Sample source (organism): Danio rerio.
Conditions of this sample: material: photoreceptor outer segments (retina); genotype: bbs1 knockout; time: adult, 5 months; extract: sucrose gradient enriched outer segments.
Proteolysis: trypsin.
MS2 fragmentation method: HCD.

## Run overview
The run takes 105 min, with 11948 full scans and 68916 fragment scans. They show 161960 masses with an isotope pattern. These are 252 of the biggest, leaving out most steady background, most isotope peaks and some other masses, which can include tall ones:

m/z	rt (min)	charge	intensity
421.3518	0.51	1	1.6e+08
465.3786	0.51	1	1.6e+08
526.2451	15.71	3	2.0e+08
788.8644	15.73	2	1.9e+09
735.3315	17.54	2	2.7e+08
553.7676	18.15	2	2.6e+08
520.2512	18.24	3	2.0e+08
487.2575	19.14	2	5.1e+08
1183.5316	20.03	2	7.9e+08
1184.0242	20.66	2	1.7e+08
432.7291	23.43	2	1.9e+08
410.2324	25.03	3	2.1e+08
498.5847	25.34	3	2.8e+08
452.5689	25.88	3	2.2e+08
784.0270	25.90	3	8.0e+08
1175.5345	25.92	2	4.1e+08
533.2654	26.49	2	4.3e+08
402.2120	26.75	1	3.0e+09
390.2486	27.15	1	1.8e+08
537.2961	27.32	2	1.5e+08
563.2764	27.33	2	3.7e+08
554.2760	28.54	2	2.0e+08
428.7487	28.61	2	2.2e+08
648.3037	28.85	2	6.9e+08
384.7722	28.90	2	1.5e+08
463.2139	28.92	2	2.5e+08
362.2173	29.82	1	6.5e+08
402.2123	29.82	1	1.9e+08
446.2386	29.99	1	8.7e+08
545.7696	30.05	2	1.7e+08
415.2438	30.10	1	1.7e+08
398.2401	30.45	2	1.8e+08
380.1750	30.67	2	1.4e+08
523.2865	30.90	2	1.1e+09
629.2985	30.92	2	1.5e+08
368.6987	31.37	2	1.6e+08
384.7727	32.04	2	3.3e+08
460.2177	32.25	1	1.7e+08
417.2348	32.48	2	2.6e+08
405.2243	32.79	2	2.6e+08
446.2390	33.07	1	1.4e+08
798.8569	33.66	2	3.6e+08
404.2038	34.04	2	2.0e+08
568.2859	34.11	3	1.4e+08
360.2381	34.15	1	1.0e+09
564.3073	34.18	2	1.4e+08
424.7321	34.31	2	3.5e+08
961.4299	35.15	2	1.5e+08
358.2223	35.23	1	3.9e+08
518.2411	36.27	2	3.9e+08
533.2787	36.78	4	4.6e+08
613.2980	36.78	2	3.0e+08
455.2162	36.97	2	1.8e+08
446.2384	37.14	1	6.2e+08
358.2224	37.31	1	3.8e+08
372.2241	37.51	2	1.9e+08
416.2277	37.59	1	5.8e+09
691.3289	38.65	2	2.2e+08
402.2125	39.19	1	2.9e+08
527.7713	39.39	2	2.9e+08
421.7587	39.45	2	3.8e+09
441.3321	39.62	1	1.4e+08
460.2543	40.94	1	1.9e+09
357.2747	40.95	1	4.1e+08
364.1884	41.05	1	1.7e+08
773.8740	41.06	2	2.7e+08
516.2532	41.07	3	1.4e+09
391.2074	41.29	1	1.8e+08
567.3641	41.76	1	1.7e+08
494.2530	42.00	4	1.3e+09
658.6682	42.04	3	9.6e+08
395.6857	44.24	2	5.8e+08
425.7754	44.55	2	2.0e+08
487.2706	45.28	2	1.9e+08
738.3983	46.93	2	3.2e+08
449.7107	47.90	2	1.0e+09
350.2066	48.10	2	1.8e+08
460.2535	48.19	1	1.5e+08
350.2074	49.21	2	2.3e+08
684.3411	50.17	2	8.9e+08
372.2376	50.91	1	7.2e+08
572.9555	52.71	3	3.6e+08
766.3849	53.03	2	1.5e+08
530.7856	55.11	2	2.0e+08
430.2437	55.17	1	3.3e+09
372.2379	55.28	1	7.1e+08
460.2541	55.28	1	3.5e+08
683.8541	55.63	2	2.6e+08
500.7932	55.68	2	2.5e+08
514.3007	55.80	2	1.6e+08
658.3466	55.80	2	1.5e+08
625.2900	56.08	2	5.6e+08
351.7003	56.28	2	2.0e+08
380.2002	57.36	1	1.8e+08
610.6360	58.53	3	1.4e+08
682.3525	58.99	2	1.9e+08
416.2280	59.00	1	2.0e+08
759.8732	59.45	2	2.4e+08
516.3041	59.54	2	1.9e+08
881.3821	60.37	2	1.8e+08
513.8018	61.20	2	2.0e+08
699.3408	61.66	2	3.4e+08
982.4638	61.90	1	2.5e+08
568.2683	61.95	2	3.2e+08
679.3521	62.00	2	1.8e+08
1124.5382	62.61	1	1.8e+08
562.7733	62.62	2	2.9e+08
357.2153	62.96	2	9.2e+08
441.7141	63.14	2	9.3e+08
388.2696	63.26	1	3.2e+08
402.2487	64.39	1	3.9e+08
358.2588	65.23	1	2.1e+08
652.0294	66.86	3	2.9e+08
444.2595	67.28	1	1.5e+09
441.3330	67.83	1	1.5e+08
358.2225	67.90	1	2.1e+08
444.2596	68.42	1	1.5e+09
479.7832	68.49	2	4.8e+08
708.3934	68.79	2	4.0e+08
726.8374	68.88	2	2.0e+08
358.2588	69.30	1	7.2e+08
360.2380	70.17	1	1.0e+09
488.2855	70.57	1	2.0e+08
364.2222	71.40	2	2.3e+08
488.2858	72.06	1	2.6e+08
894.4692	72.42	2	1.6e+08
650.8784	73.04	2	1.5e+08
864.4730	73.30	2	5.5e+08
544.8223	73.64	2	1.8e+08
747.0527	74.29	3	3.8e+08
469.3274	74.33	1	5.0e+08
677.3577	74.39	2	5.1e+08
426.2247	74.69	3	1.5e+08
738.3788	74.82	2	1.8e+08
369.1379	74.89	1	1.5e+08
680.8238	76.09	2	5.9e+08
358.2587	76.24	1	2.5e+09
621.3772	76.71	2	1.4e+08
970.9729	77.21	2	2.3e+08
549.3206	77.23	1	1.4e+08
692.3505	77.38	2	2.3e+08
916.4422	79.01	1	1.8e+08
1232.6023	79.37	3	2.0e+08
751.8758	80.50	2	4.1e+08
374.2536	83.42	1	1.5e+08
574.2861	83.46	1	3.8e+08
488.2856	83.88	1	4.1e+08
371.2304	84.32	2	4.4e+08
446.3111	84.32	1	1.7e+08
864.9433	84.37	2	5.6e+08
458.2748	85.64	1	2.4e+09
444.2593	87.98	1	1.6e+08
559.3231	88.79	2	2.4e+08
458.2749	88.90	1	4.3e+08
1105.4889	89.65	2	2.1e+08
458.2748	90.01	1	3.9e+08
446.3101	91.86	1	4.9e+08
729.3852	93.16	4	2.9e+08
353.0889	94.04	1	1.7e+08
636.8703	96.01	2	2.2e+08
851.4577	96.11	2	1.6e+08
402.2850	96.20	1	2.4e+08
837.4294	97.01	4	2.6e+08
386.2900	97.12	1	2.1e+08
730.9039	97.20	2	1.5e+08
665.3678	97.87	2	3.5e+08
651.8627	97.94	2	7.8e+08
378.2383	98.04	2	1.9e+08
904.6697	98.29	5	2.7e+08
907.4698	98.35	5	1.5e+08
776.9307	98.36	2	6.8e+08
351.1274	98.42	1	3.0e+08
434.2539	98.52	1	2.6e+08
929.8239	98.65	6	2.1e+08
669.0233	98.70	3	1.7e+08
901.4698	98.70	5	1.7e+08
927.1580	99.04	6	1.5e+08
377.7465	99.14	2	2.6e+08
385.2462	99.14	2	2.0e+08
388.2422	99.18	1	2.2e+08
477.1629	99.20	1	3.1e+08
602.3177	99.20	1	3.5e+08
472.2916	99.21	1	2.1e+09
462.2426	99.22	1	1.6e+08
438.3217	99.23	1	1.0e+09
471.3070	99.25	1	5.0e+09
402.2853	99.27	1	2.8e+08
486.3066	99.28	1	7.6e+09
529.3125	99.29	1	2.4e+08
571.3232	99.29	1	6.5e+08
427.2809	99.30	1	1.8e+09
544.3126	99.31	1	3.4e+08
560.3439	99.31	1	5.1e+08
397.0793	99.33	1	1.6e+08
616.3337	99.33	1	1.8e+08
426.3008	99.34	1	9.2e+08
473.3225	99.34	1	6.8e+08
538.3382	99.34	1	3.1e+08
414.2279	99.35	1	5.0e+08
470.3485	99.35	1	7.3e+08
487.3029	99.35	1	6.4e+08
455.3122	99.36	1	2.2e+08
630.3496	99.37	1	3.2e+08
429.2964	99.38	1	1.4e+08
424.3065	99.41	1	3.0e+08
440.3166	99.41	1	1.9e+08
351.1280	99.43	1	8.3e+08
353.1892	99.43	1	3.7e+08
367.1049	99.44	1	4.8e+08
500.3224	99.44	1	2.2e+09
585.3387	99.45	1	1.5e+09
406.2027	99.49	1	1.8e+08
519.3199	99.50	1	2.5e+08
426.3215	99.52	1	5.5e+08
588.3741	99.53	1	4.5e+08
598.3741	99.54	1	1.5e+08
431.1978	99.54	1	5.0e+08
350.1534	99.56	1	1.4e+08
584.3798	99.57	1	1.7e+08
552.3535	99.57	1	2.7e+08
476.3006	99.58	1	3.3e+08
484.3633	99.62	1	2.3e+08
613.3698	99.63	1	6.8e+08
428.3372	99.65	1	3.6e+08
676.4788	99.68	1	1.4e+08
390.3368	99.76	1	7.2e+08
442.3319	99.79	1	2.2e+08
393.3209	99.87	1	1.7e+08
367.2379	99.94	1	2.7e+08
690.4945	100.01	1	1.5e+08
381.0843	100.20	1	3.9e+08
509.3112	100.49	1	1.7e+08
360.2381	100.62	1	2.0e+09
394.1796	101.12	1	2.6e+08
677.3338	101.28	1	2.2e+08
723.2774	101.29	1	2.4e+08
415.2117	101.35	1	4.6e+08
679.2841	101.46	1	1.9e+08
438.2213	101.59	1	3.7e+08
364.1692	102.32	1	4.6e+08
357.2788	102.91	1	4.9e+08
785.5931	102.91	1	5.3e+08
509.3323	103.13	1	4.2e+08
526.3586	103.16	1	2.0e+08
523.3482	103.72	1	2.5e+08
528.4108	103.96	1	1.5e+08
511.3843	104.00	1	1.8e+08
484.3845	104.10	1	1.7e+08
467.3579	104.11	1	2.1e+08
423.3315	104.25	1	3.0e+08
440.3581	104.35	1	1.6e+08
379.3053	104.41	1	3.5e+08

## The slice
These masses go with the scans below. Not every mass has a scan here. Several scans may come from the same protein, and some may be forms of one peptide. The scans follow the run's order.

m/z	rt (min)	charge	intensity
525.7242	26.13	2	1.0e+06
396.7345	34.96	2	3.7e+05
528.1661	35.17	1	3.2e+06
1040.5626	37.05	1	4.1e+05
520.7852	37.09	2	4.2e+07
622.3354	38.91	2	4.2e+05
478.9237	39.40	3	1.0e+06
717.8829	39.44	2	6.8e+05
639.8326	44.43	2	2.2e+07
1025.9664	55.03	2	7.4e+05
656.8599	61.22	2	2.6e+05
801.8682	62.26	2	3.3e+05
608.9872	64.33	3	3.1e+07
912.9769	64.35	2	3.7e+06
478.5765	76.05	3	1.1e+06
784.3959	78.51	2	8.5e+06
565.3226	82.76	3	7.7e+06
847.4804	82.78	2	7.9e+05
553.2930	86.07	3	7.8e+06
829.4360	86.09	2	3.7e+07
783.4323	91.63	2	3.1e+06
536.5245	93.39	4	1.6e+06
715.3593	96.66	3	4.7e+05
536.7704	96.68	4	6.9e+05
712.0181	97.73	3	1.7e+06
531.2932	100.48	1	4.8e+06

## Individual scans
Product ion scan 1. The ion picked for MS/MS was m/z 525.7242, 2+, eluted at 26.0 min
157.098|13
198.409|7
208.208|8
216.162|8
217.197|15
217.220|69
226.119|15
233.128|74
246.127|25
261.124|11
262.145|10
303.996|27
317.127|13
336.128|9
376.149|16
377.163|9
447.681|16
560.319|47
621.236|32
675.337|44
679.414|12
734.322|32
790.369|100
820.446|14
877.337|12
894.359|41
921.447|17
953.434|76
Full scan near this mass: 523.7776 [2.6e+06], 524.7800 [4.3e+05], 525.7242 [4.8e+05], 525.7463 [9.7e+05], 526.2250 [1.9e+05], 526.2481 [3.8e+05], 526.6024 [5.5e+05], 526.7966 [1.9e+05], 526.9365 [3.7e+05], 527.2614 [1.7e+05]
Best hit: GVC[Carbamidomethyl]LEDDDK - 0.99
Source protein: G protein-coupled receptor kinase (grk1a, Q1XHM0)
Fragment annotation:
b2: 157.10
b3: 317.13
y3: 377.16
y7^2: 447.68
y5: 621.24
y6: 734.32
y7-NH3: 877.34
y7: 894.36

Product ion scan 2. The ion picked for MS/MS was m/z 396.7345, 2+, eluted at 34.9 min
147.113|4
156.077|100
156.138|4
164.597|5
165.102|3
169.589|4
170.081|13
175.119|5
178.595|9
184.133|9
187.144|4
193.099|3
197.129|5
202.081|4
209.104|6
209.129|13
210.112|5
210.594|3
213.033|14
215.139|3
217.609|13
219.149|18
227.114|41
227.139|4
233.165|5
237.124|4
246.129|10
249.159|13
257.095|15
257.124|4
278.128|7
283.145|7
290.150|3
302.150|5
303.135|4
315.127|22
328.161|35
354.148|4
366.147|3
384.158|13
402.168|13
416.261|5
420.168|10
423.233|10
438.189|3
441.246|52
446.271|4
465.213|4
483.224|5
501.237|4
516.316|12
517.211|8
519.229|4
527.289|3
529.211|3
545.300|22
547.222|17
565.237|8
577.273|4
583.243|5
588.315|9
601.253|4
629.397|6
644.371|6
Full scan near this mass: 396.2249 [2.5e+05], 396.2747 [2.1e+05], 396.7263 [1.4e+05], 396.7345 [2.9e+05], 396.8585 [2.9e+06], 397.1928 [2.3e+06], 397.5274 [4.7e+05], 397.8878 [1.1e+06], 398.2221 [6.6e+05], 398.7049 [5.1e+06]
Best hit: YLNAALK - 0.90
Source protein: BAR/IMD domain-containing adapter protein 2 isoform X1 (baiap2b, A0AC58GYK7)
Fragment annotation:
y1: 147.11
a2: 249.16
y5: 516.32
y6: 629.40

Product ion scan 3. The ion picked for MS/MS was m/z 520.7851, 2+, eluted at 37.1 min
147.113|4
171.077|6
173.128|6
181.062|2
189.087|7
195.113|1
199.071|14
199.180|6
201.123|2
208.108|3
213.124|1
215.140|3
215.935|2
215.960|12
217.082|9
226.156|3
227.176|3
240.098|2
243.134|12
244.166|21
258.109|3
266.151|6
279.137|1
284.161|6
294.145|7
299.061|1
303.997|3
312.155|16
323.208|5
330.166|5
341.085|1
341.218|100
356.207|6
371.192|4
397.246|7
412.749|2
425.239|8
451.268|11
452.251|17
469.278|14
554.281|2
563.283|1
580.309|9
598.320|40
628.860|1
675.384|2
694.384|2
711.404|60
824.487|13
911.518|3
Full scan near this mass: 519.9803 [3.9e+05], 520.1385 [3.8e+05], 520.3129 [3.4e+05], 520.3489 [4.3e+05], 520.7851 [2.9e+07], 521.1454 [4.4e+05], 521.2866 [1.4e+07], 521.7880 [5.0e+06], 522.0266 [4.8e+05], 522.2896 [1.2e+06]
Best hit: ESILEQPPK - 0.99
Source protein: G protein-coupled receptor kinase (grk1a, Q1XHM0)
Fragment annotation:
y1: 147.11
internal-SI-CO: 173.13
a2: 189.09
internal-PP: 195.11
b2-H2O: 199.07
internal-IL-CO: 199.18
internal-SI: 201.12
internal-LE-CO: 215.14
b2: 217.08
y2-H2O: 226.16
internal-IL: 227.18
internal-EQ-H2O: 240.10
internal-LE: 243.13
y2: 244.17
internal-EQ: 258.11
b3-H2O: 312.16
y3-H2O: 323.21
b3: 330.17
y3: 341.22
y6^2: 356.21
internal-LEQ: 371.19
y7^2: 412.75
b4-H2O: 425.24
y4-H2O: 451.27
y4-NH3: 452.25
y4: 469.28
b5-H2O: 554.28
y5-H2O: 580.31
y5: 598.32
y6-NH3: 694.38
y6: 711.40
y7: 824.49
y8: 911.52

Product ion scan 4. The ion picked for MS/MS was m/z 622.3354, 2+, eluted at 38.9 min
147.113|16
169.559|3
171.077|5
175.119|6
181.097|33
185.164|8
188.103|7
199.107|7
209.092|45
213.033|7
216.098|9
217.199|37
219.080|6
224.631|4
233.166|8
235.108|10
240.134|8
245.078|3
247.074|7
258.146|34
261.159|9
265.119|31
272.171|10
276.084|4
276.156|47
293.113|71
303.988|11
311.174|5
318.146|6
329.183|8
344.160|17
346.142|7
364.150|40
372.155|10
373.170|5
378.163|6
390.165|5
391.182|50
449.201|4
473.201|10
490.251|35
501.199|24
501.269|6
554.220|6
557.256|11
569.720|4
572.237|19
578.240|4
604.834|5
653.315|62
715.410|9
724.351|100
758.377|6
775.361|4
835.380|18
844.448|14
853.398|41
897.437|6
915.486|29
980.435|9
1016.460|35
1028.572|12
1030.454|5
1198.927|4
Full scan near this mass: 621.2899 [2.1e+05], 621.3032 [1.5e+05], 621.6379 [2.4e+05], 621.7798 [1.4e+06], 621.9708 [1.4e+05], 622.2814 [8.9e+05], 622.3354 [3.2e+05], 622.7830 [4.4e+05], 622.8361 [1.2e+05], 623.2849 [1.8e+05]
Best hit: NTLAETQTLPR - 0.90
Source protein: BAR/IMD domain-containing adapter protein 2 isoform X1 (baiap2b, A0AC58GYK7)
Fragment annotation:
y1: 175.12
a2: 188.10
b2: 216.10
y2: 272.17
b3-H2O: 311.17
b3: 329.18
y6: 715.41
b7: 758.38
y7: 844.45
y8: 915.49
y9: 1028.57

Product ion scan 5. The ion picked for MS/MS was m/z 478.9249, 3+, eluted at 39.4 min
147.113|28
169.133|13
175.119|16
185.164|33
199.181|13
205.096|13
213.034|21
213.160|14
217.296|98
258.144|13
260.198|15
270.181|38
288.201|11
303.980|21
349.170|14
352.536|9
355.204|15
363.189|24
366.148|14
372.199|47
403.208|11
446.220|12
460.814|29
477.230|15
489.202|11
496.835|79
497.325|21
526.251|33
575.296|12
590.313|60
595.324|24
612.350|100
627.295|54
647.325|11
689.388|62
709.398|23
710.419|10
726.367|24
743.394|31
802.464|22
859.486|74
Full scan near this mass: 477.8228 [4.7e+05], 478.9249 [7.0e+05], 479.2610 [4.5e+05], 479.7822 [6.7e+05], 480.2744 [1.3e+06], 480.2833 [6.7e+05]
Best hit: RILNDPVTYSEK - 0.99
Source protein: G protein-coupled receptor kinase (grk1a, Q1XHM0)
Fragment annotation:
y1: 147.11
y2-H2O: 258.14
b6^2: 355.20
y3: 363.19
y7-H2O^2: 403.21
b4: 497.33
y4: 526.25
b5-NH3: 595.32
b5: 612.35
y5: 627.30
b6: 709.40
y6: 726.37

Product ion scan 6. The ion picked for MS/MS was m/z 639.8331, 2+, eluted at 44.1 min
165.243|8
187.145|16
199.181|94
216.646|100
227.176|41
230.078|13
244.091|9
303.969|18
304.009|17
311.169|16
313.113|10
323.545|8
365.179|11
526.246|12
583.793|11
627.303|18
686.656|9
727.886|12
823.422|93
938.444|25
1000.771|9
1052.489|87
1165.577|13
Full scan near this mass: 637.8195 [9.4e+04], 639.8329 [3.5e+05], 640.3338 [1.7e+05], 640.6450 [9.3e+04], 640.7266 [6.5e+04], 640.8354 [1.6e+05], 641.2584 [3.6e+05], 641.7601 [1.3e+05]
Best hit: ILNDPVTYSEK - 0.99
Source protein: G protein-coupled receptor kinase (grk1a, Q1XHM0)
Fragment annotation:
a2: 199.18
b2: 227.18
internal-ND: 230.08
y4: 526.25
y5: 627.30
y7: 823.42
y8: 938.44
y9: 1052.49
y10: 1165.58

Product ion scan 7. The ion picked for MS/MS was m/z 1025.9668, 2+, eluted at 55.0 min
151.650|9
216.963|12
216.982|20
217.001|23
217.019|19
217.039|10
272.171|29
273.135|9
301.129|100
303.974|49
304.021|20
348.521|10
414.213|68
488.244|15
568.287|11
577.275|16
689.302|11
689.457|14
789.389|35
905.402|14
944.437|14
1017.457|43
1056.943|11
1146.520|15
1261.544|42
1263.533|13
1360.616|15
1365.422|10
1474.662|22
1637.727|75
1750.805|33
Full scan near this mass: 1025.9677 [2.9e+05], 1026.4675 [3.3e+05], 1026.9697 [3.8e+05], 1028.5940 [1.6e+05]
Best hit: YHIYNVDENNPGFSEPR - 0.99
Source protein: G protein-coupled receptor kinase (grk1a, Q1XHM0)
Fragment annotation:
y2: 272.17
a2: 273.14
b2: 301.13
b3: 414.21
y4: 488.24
b4: 577.28
y7: 789.39
b7: 905.40
y16^2: 944.44
y9: 1017.46
y10: 1146.52
y11: 1261.54
y12: 1360.62
y13: 1474.66
y14: 1637.73
y15: 1750.81

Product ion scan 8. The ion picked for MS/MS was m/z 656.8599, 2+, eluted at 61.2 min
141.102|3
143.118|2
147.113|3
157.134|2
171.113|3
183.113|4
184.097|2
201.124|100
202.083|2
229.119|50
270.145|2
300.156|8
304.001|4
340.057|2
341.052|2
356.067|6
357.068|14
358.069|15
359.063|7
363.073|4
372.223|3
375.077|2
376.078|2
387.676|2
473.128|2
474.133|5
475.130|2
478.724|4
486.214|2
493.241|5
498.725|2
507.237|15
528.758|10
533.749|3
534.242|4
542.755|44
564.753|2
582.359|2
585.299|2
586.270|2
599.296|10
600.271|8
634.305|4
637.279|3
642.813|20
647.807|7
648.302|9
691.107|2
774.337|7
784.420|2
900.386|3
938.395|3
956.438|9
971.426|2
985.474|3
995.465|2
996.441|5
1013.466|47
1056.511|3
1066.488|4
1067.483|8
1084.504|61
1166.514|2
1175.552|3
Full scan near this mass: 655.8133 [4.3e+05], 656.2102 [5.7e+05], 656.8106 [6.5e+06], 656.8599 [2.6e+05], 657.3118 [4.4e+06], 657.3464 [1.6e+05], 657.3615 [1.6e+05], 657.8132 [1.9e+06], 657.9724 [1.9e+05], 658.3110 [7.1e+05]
Best hit: no confident match

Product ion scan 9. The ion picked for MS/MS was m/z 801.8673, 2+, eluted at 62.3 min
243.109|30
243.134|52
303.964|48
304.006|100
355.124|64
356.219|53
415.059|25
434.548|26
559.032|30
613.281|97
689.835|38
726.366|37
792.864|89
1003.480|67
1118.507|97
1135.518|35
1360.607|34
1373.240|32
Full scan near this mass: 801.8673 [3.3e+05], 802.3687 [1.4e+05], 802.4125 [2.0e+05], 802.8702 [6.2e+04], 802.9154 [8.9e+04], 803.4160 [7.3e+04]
Best hit: QNELDNYISESYK - 0.90
Source protein: BAR/IMD domain-containing adapter protein 2 isoform X1 (baiap2b, A0AC58GYK7)
Fragment annotation:
b2: 243.11
internal-EL: 243.13
b3-NH3: 355.12
y5: 613.28
y6: 726.37
precursor-H2O^2: 792.86
y8: 1003.48
y9: 1118.51
y11: 1360.61

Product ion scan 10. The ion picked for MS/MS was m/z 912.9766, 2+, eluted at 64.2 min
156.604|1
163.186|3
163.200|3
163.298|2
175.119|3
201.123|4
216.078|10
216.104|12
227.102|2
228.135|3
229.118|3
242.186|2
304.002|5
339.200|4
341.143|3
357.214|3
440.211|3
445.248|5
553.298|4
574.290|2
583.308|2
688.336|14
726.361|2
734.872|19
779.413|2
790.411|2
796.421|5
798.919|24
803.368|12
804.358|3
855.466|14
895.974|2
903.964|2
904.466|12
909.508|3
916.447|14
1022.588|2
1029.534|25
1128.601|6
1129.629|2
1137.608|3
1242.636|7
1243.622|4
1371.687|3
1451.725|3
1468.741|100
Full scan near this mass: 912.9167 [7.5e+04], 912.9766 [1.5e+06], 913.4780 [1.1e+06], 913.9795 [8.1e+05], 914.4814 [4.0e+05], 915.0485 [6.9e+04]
Best hit: DLKPENVLLDNEGNVR - 0.99
Source protein: G protein-coupled receptor kinase (grk1a, Q1XHM0)
Fragment annotation:
y1: 175.12
a2: 201.12
internal-PE: 227.10
b2: 229.12
internal-LK: 242.19
b3-H2O: 339.20
internal-PEN: 341.14
b3: 357.21
internal-PENV: 440.21
y4: 445.25
internal-PENVL: 553.30
y5: 574.29
b5: 583.31
y6: 688.34
y13-NH3^2: 726.36
y13^2: 734.87
y14-NH3^2: 790.41
b7: 796.42
y14^2: 798.92
y7: 803.37
y15^2: 855.47
precursor-H2O^2: 903.96
precursor-NH3^2: 904.47
b8: 909.51
y8: 916.45
b9: 1022.59
y9: 1029.53
y10: 1128.60
b10: 1137.61
y11: 1242.64
y12: 1371.69
y13-NH3: 1451.73
y13: 1468.74

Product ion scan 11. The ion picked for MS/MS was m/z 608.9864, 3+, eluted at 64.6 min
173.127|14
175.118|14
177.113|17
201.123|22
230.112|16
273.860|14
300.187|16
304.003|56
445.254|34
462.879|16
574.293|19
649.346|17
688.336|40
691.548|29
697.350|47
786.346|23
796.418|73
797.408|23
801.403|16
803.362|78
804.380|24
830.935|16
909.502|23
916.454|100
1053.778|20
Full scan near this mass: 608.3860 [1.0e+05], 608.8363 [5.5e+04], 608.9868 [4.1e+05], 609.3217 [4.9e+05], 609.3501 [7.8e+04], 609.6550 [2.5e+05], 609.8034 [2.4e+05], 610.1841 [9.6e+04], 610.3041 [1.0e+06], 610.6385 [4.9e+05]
Same neutral mass as scan 10, in a different charge state and at about the same time. The peaks in common include scan 10's b7, b8, y1, y4, y5, y6, y7 and y8.
Best hit: DLKPENVLLDNEGNVR - 0.99
Source protein: G protein-coupled receptor kinase (grk1a, Q1XHM0)
Fragment annotation:
y1: 175.12
a2: 201.12
y4: 445.25
y5: 574.29
y6: 688.34
b6: 697.35
b7: 796.42
y7: 803.36
b8: 909.50
y8: 916.45

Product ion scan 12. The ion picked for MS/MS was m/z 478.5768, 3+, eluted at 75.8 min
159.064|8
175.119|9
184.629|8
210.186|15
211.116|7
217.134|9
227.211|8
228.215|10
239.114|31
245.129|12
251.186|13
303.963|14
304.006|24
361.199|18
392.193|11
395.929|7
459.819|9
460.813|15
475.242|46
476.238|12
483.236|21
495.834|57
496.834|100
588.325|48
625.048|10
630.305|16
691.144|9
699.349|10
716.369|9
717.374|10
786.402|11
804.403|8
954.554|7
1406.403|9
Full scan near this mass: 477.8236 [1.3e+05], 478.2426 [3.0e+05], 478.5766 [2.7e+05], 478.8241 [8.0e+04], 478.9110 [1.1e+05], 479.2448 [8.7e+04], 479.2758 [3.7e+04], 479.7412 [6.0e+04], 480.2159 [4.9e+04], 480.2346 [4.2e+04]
Best hit: THPFFSQLNWR via the M+1 peak - 0.95
Source protein: G protein-coupled receptor kinase (grk1a, Q1XHM0)
Fragment annotation:
y1: 175.12
a2: 211.12
b2: 239.11
y2: 361.20
y3: 475.24
b4: 483.24
y4: 588.33
b5: 630.31

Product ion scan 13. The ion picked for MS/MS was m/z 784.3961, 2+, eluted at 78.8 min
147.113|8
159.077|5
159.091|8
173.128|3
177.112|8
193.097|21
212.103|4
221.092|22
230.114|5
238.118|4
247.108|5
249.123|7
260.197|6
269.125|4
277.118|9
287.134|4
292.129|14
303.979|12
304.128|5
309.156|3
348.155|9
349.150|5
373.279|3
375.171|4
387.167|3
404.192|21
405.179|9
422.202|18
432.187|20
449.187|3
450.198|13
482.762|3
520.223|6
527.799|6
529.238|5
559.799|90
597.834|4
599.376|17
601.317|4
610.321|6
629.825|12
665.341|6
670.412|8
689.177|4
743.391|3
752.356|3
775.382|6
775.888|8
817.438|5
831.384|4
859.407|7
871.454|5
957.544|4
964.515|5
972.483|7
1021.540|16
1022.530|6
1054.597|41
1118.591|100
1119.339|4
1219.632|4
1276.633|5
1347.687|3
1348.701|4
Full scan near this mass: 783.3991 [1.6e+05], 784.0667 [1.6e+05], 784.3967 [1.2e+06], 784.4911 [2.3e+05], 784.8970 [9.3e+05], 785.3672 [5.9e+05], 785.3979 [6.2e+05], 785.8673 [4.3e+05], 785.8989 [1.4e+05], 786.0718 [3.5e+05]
Best hit: GYAGTPGFM[Oxidation]APELLK - 0.99
Source protein: G protein-coupled receptor kinase (grk1a, Q1XHM0)
Fragment annotation:
y1: 147.11
internal-GT: 159.08
a2: 193.10
internal-AGT-H2O: 212.10
b2: 221.09
internal-AGT: 230.11
y2: 260.20
b3: 292.13
b4: 349.15
y3: 373.28
a5: 422.20
b5-H2O: 432.19
internal-PGFM[Oxidation]: 449.19
b5: 450.20
y8^2: 482.76
internal-PGFM[Oxidation]A: 520.22
y10-CH4SO^2: 527.80
b6-H2O: 529.24
y10^2: 559.80
y5: 599.38
y11-H2O^2: 601.32
y11^2: 610.32
y12-H2O^2: 629.83
y13-H2O^2: 665.34
y6: 670.41
precursor-H2O^2: 775.38
precursor-NH3^2: 775.89
y9-CH4SO: 957.54
y8: 964.52
y9: 1021.54
y10-CH4SO: 1054.60
y10: 1118.59
y11: 1219.63
y13: 1347.69
y13 13C: 1348.70

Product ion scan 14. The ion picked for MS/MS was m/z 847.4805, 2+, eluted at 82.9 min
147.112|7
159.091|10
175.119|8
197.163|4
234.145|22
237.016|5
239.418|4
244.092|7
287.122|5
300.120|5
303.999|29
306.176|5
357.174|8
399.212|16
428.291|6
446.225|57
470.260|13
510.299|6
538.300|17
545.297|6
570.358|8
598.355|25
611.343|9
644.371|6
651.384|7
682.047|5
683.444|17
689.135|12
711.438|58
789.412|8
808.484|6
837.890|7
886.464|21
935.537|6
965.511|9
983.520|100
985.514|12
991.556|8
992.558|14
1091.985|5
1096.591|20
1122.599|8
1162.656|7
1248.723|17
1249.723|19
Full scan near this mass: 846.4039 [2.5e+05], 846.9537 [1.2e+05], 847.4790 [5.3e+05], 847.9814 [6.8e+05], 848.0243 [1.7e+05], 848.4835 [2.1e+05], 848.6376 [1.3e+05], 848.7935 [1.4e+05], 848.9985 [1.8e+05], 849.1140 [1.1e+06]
Best hit: KLDAGILPPPFVPDSK - 0.99
Source protein: G protein-coupled receptor kinase (grk1a, Q1XHM0)
Fragment annotation:
y1: 147.11
y2: 234.15
internal-DAG: 244.09
internal-PDS: 300.12
internal-LDAG: 357.17
y4: 446.23
internal-PPPFV: 538.30
y5: 545.30
a6: 570.36
b6: 598.36
a7: 683.44
b7: 711.44
y7: 789.41
b8: 808.48
y8: 886.46
y9-H2O: 965.51
y9: 983.52
y10: 1096.59
b12: 1248.72
b12 13C: 1249.72

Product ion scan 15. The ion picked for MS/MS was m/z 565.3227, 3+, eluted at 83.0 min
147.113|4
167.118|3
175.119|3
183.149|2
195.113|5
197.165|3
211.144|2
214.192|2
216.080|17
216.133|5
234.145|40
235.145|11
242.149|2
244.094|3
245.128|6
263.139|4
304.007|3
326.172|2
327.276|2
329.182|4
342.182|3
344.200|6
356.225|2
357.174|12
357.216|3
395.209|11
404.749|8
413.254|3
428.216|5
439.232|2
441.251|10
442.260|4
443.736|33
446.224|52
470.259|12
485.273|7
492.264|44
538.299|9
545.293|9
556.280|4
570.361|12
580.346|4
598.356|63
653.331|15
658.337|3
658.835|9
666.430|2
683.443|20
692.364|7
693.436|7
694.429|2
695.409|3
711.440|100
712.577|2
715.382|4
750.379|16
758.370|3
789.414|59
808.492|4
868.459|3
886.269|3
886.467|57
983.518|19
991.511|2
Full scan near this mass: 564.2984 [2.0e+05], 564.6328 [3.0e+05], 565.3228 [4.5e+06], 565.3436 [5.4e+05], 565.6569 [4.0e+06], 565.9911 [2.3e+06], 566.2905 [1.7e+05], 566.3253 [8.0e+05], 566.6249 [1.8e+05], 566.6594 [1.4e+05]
Same neutral mass as scan 14, in a different charge state and at about the same time. Recurring here: that scan's b8, y1, y2, y4, y5, y7, y8 and y9.
Best hit: KLDAGILPPPFVPDSK - 0.99
Source protein: G protein-coupled receptor kinase (grk1a, Q1XHM0)
Fragment annotation:
y1: 147.11
internal-PP-CO: 167.12
internal-LP-CO: 183.15
internal-PP: 195.11
internal-LP: 211.14
a2: 214.19
y2-H2O: 216.13
y2: 234.15
internal-AGI: 242.15
internal-DAG: 244.09
internal-PF: 245.13
internal-PPF: 342.18
internal-PFV: 344.20
b7^2: 356.23
internal-LDAG: 357.17
b3: 357.22
y7^2: 395.21
b8^2: 404.75
y4-H2O: 428.22
internal-PPPF: 439.23
internal-PPFV: 441.25
y8^2: 443.74
y4: 446.22
b5: 485.27
y9^2: 492.26
internal-PPPFV: 538.30
y5: 545.29
internal-PFVPD: 556.28
a6: 570.36
b6-H2O: 580.35
b6: 598.36
internal-PPFVPD: 653.33
a7: 683.44
y6: 692.36
b7: 711.44
y7: 789.41
b8: 808.49
y8-H2O: 868.46
y8: 886.47
y9: 983.52

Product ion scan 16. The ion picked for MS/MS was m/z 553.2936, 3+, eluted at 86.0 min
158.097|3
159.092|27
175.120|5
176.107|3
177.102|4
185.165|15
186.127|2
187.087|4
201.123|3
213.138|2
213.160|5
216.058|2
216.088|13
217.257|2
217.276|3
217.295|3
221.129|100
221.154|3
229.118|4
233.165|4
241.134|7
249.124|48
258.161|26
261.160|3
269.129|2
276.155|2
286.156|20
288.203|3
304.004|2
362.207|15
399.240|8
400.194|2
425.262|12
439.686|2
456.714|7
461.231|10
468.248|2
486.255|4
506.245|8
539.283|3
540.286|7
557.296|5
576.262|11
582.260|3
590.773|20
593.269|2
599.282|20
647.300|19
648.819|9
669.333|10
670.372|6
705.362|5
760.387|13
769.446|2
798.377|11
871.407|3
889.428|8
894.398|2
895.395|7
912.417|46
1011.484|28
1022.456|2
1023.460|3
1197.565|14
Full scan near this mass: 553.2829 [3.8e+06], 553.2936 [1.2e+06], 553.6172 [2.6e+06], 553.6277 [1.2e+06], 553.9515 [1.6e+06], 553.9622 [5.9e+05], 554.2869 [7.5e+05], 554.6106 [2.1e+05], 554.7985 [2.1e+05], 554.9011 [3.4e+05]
Best hit: ISDLGLAVELADGQEK - 0.90
Source protein: G protein-coupled receptor kinase (grk1a, Q1XHM0)
Fragment annotation:
b2: 201.12
y2: 276.16
y4: 461.23
b5-H2O: 468.25
b5: 486.26
y5: 576.26
y6: 647.30
b7: 670.37
y7: 760.39
b8: 769.45
y8-H2O: 871.41
y8: 889.43
Likely interfering peptide: TFLVWVNEEDHLR, charge 3, m/z 553.28; its peaks: y1 175.12, b2 249.12, y2 288.20, b3 362.21, y3 425.26, y4 540.29, y5 669.33, y6 798.38, y7 912.42, y8 1011.48, y9 1197.57

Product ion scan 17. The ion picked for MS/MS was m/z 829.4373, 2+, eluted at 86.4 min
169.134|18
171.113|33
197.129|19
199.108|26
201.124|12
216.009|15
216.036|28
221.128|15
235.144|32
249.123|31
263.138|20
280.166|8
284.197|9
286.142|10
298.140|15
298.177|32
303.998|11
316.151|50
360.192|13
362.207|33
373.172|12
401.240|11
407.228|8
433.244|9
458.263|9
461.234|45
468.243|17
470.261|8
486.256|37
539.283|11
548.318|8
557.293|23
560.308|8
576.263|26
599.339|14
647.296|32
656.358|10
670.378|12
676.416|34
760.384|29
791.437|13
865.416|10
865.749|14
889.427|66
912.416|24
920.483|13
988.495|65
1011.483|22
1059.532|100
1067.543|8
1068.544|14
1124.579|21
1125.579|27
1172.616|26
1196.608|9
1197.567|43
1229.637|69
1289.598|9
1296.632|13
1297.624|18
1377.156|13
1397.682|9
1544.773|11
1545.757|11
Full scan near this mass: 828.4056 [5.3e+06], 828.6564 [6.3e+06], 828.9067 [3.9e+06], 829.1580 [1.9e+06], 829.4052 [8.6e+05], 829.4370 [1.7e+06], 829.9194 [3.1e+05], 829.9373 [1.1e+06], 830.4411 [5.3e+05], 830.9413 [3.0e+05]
Same neutral mass as scan 16, in a different charge state and at about the same time. Shared peaks include scan 16's b2, b5, b7, y4, y5, y6, y7 and y8.
Best hit: ISDLGLAVELADGQEK - 0.99
Source protein: G protein-coupled receptor kinase (grk1a, Q1XHM0)
Fragment annotation:
internal-LG: 171.11
b2: 201.12
internal-LGL: 284.20
internal-DLG: 286.14
b3-H2O: 298.14
b3: 316.15
internal-SDLG: 373.17
a5: 458.26
y4: 461.23
b5-H2O: 468.24
b5: 486.26
y5: 576.26
b6: 599.34
y6: 647.30
b7: 670.38
y7: 760.38
y8: 889.43
y9: 988.50
y10: 1059.53
y11: 1172.62
y12: 1229.64
y15: 1544.77
Likely interfering peptide: TFLVWVNEEDHLR, charge 2, m/z 829.42; its peaks: b2 249.12, b3 362.21, y7 912.42, y8 1011.48, y9 1197.57, y10 1296.63

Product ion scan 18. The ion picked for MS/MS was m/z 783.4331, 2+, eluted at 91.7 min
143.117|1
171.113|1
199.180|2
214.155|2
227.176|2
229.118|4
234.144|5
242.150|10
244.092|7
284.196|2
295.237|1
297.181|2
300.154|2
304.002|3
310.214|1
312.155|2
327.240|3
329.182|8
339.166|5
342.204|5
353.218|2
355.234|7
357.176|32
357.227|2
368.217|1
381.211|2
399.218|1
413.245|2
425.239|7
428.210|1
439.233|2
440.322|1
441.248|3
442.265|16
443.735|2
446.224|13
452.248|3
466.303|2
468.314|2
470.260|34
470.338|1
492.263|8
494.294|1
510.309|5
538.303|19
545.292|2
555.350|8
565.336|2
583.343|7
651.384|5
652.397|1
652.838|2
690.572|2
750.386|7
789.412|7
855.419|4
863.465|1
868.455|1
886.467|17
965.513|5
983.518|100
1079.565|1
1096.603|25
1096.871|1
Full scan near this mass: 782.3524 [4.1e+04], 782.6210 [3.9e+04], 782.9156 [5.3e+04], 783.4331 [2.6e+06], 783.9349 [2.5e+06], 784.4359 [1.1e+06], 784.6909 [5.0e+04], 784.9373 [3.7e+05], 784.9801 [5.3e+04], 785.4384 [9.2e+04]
Relative to scan 15, the neutral mass is about 128.09 Da lighter. Recurring here: scan 15's y2, y4, y5, y7, y8, y8^2, y9 and y9^2. Moved by the same mass: scan 15's b3 to 229.12 (b2 here), b5 to 357.18 (b4 here), b6 to 470.26 (b5 here), b7 to 583.34 (b6 here).
Best hit: LDAGILPPPFVPDSK - 0.99
Source protein: G protein-coupled receptor kinase (grk1a, Q1XHM0)
Fragment annotation:
internal-GI-CO: 143.12
internal-GI: 171.11
internal-IL-CO: 199.18
internal-IL: 227.18
b2: 229.12
y2: 234.14
internal-AGI: 242.15
internal-DAG: 244.09
internal-GIL: 284.20
b3: 300.15
internal-VPD: 312.16
a4: 329.18
b4-H2O: 339.17
internal-AGIL: 355.23
b4: 357.18
y4-H2O: 428.21
internal-PPPF: 439.23
internal-PPFV: 441.25
a5: 442.27
y8^2: 443.74
y4: 446.22
b5-H2O: 452.25
b5: 470.26
y9^2: 492.26
internal-PPPFV: 538.30
y5: 545.29
a6: 555.35
b6-H2O: 565.34
b6: 583.34
y7: 789.41
y8-H2O: 868.46
y8: 886.47
y9-H2O: 965.51
y9: 983.52
y10: 1096.60

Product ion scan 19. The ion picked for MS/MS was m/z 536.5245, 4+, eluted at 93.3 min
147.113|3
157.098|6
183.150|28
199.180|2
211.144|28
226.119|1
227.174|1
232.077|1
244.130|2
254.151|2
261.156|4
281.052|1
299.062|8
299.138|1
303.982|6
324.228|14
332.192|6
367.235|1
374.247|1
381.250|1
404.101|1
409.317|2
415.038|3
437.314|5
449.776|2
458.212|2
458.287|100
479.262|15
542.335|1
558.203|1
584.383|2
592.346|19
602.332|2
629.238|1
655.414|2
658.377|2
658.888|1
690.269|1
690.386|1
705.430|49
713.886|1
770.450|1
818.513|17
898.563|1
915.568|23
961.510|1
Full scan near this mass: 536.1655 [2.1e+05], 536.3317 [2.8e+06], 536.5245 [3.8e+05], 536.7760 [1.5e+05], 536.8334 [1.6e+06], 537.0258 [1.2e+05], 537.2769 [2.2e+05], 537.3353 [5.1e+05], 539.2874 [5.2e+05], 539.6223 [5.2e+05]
Best hit: AC[Carbamidomethyl]YYAAQIIQGLEHLHQK - 0.90
Source protein: G protein-coupled receptor kinase (grk1a, Q1XHM0)
Fragment annotation:
y1: 147.11
b2: 232.08
b4: 558.20
b5: 629.24
y11^2: 658.38
y12-NH3^2: 713.89
y8: 961.51
Likely interfering peptide: GVPLLIFANK, charge 2, m/z 536.33; its peaks: b2 157.10, b3 254.15, y2 261.16, y3 332.19, b4 367.24, y4 479.26, y5 592.35, y6 705.43, y7 818.51, y8 915.57

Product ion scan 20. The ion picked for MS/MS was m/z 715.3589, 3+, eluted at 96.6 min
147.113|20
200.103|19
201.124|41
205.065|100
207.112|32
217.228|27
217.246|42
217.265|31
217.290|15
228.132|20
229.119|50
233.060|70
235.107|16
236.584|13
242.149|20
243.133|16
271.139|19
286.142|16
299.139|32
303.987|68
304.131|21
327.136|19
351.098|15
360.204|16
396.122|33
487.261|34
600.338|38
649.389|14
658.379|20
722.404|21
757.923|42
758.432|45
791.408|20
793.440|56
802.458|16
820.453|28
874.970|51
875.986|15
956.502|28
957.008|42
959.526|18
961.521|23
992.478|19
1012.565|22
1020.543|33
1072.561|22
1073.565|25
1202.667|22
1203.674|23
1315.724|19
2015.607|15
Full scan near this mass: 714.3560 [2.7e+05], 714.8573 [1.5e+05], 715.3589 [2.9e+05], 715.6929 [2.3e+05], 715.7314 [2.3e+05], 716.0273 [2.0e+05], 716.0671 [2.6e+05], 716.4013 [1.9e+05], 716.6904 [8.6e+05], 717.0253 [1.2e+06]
Best hit: AC[Carbamidomethyl]YYAAQIIQGLEHLHQK via the M+1 peak - 0.90
Source protein: G protein-coupled receptor kinase (grk1a, Q1XHM0)
Fragment annotation:
y1: 147.11
internal-AAQ: 271.14
y11^2: 658.38
y12^2: 722.40
y13^2: 757.92
y6: 791.41
y14^2: 793.44
y15^2: 874.97
y16^2: 956.50
y16^2 13C: 957.01
y8: 961.52
y9-NH3: 1072.56
y9-NH3 13C: 1073.57
y10: 1202.67
y10 13C: 1203.67
y11: 1315.72

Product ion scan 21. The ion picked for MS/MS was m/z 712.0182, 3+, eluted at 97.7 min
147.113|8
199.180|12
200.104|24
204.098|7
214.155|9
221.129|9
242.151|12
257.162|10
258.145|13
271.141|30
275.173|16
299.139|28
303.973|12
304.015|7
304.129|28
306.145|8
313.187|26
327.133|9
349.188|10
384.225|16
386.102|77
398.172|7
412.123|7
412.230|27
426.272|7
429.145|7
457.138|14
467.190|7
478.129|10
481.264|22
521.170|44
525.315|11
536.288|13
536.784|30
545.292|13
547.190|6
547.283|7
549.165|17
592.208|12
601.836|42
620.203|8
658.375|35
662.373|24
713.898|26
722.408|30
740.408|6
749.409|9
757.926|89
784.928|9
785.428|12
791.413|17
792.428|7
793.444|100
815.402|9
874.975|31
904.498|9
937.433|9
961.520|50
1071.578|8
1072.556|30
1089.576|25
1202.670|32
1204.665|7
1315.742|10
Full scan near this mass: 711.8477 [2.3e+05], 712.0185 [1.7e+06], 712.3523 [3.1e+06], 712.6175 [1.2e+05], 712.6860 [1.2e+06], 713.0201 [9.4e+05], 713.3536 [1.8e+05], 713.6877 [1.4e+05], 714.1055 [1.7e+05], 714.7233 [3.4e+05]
Compared with scan 19, this peptide measures about 9.04 Da lighter. Shared peaks include scan 19's y1, y8 and y11^2. Shifted by that mass: that scan's b4 to 549.17, b5 to 620.20.
Best hit: AC[Trioxidation]YYAAQIIQGLEHLHQK - 0.85
Source protein: G protein-coupled receptor kinase (grk1a, Q1XHM0)
Fragment annotation:
y1: 147.11
internal-AQ: 200.10
internal-QI-CO: 214.16
internal-QI: 242.15
y2-H2O: 257.16
y2-NH3: 258.15
internal-AAQ: 271.14
y2: 275.17
internal-YY-CO: 299.14
internal-YAA: 306.15
internal-AQI: 313.19
internal-YY: 327.13
internal-AAQI: 384.23
b3: 386.10
internal-YYA: 398.17
y3: 412.23
internal-AQII: 426.27
internal-C[Trioxidation]YY: 478.13
y8^2: 481.26
a4: 521.17
y4: 525.32
y9-H2O^2: 536.29
y9-NH3^2: 536.78
y9^2: 545.29
b4: 549.17
a5: 592.21
y10^2: 601.84
b5: 620.20
y11^2: 658.38
y5: 662.37
y12-NH3^2: 713.90
y12^2: 722.41
y13-NH3^2: 749.41
y13^2: 757.93
y14-NH3^2: 784.93
y14-NH3^2 13C: 785.43
y6: 791.41
y14^2: 793.44
y15^2: 874.98
y7: 904.50
y8: 961.52
y9-H2O: 1071.58
y9-NH3: 1072.56
y9: 1089.58
y10: 1202.67
y11: 1315.74

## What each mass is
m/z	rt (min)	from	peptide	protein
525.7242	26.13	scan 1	GVC[Carbamidomethyl]LEDDDK	grk1a
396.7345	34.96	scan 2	YLNAALK	baiap2b
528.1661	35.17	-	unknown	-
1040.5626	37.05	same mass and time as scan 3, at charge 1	ESILEQPPK	grk1a
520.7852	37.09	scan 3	ESILEQPPK	grk1a
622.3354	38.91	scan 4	NTLAETQTLPR	baiap2b
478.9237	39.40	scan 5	RILNDPVTYSEK	grk1a
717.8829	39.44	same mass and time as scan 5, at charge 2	RILNDPVTYSEK	grk1a
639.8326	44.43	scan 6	ILNDPVTYSEK	grk1a
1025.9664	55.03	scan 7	YHIYNVDENNPGFSEPR	grk1a
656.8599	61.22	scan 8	unknown	-
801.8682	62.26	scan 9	QNELDNYISESYK	baiap2b
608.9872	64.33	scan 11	DLKPENVLLDNEGNVR	grk1a
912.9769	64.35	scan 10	DLKPENVLLDNEGNVR	grk1a
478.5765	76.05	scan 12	THPFFSQLNWR via the M+1 peak	grk1a
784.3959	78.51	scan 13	GYAGTPGFM[Oxidation]APELLK	grk1a
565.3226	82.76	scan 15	KLDAGILPPPFVPDSK	grk1a
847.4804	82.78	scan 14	KLDAGILPPPFVPDSK	grk1a
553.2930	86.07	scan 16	ISDLGLAVELADGQEK	grk1a
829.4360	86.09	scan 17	ISDLGLAVELADGQEK	grk1a
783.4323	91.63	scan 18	LDAGILPPPFVPDSK	grk1a
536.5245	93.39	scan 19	AC[Carbamidomethyl]YYAAQIIQGLEHLHQK	grk1a
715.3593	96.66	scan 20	AC[Carbamidomethyl]YYAAQIIQGLEHLHQK via the M+1 peak	grk1a
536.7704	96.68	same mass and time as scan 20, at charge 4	AC[Carbamidomethyl]YYAAQIIQGLEHLHQK via the M+1 peak	grk1a
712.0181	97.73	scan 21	AC[Trioxidation]YYAAQIIQGLEHLHQK	grk1a
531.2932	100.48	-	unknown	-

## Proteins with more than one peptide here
- Scans 1, 3, 5, 6, 7, 10, 11, 12, 13, 14, 15, 16, 17, 18, 19, 20 and 21: 12 peptides of G protein-coupled receptor kinase (grk1a, Q1XHM0). These scans cover residues 278-312, 318-349, 352-366, 408-419, 452-478, 496-504 and 548-556 of its 563 residues.
- Scans 2, 4 and 9: 3 peptides of BAR/IMD domain-containing adapter protein 2 isoform X1 (baiap2b, A0AC58GYK7). These scans cover residues 121-127, 178-190 and 363-373 of its 563 residues.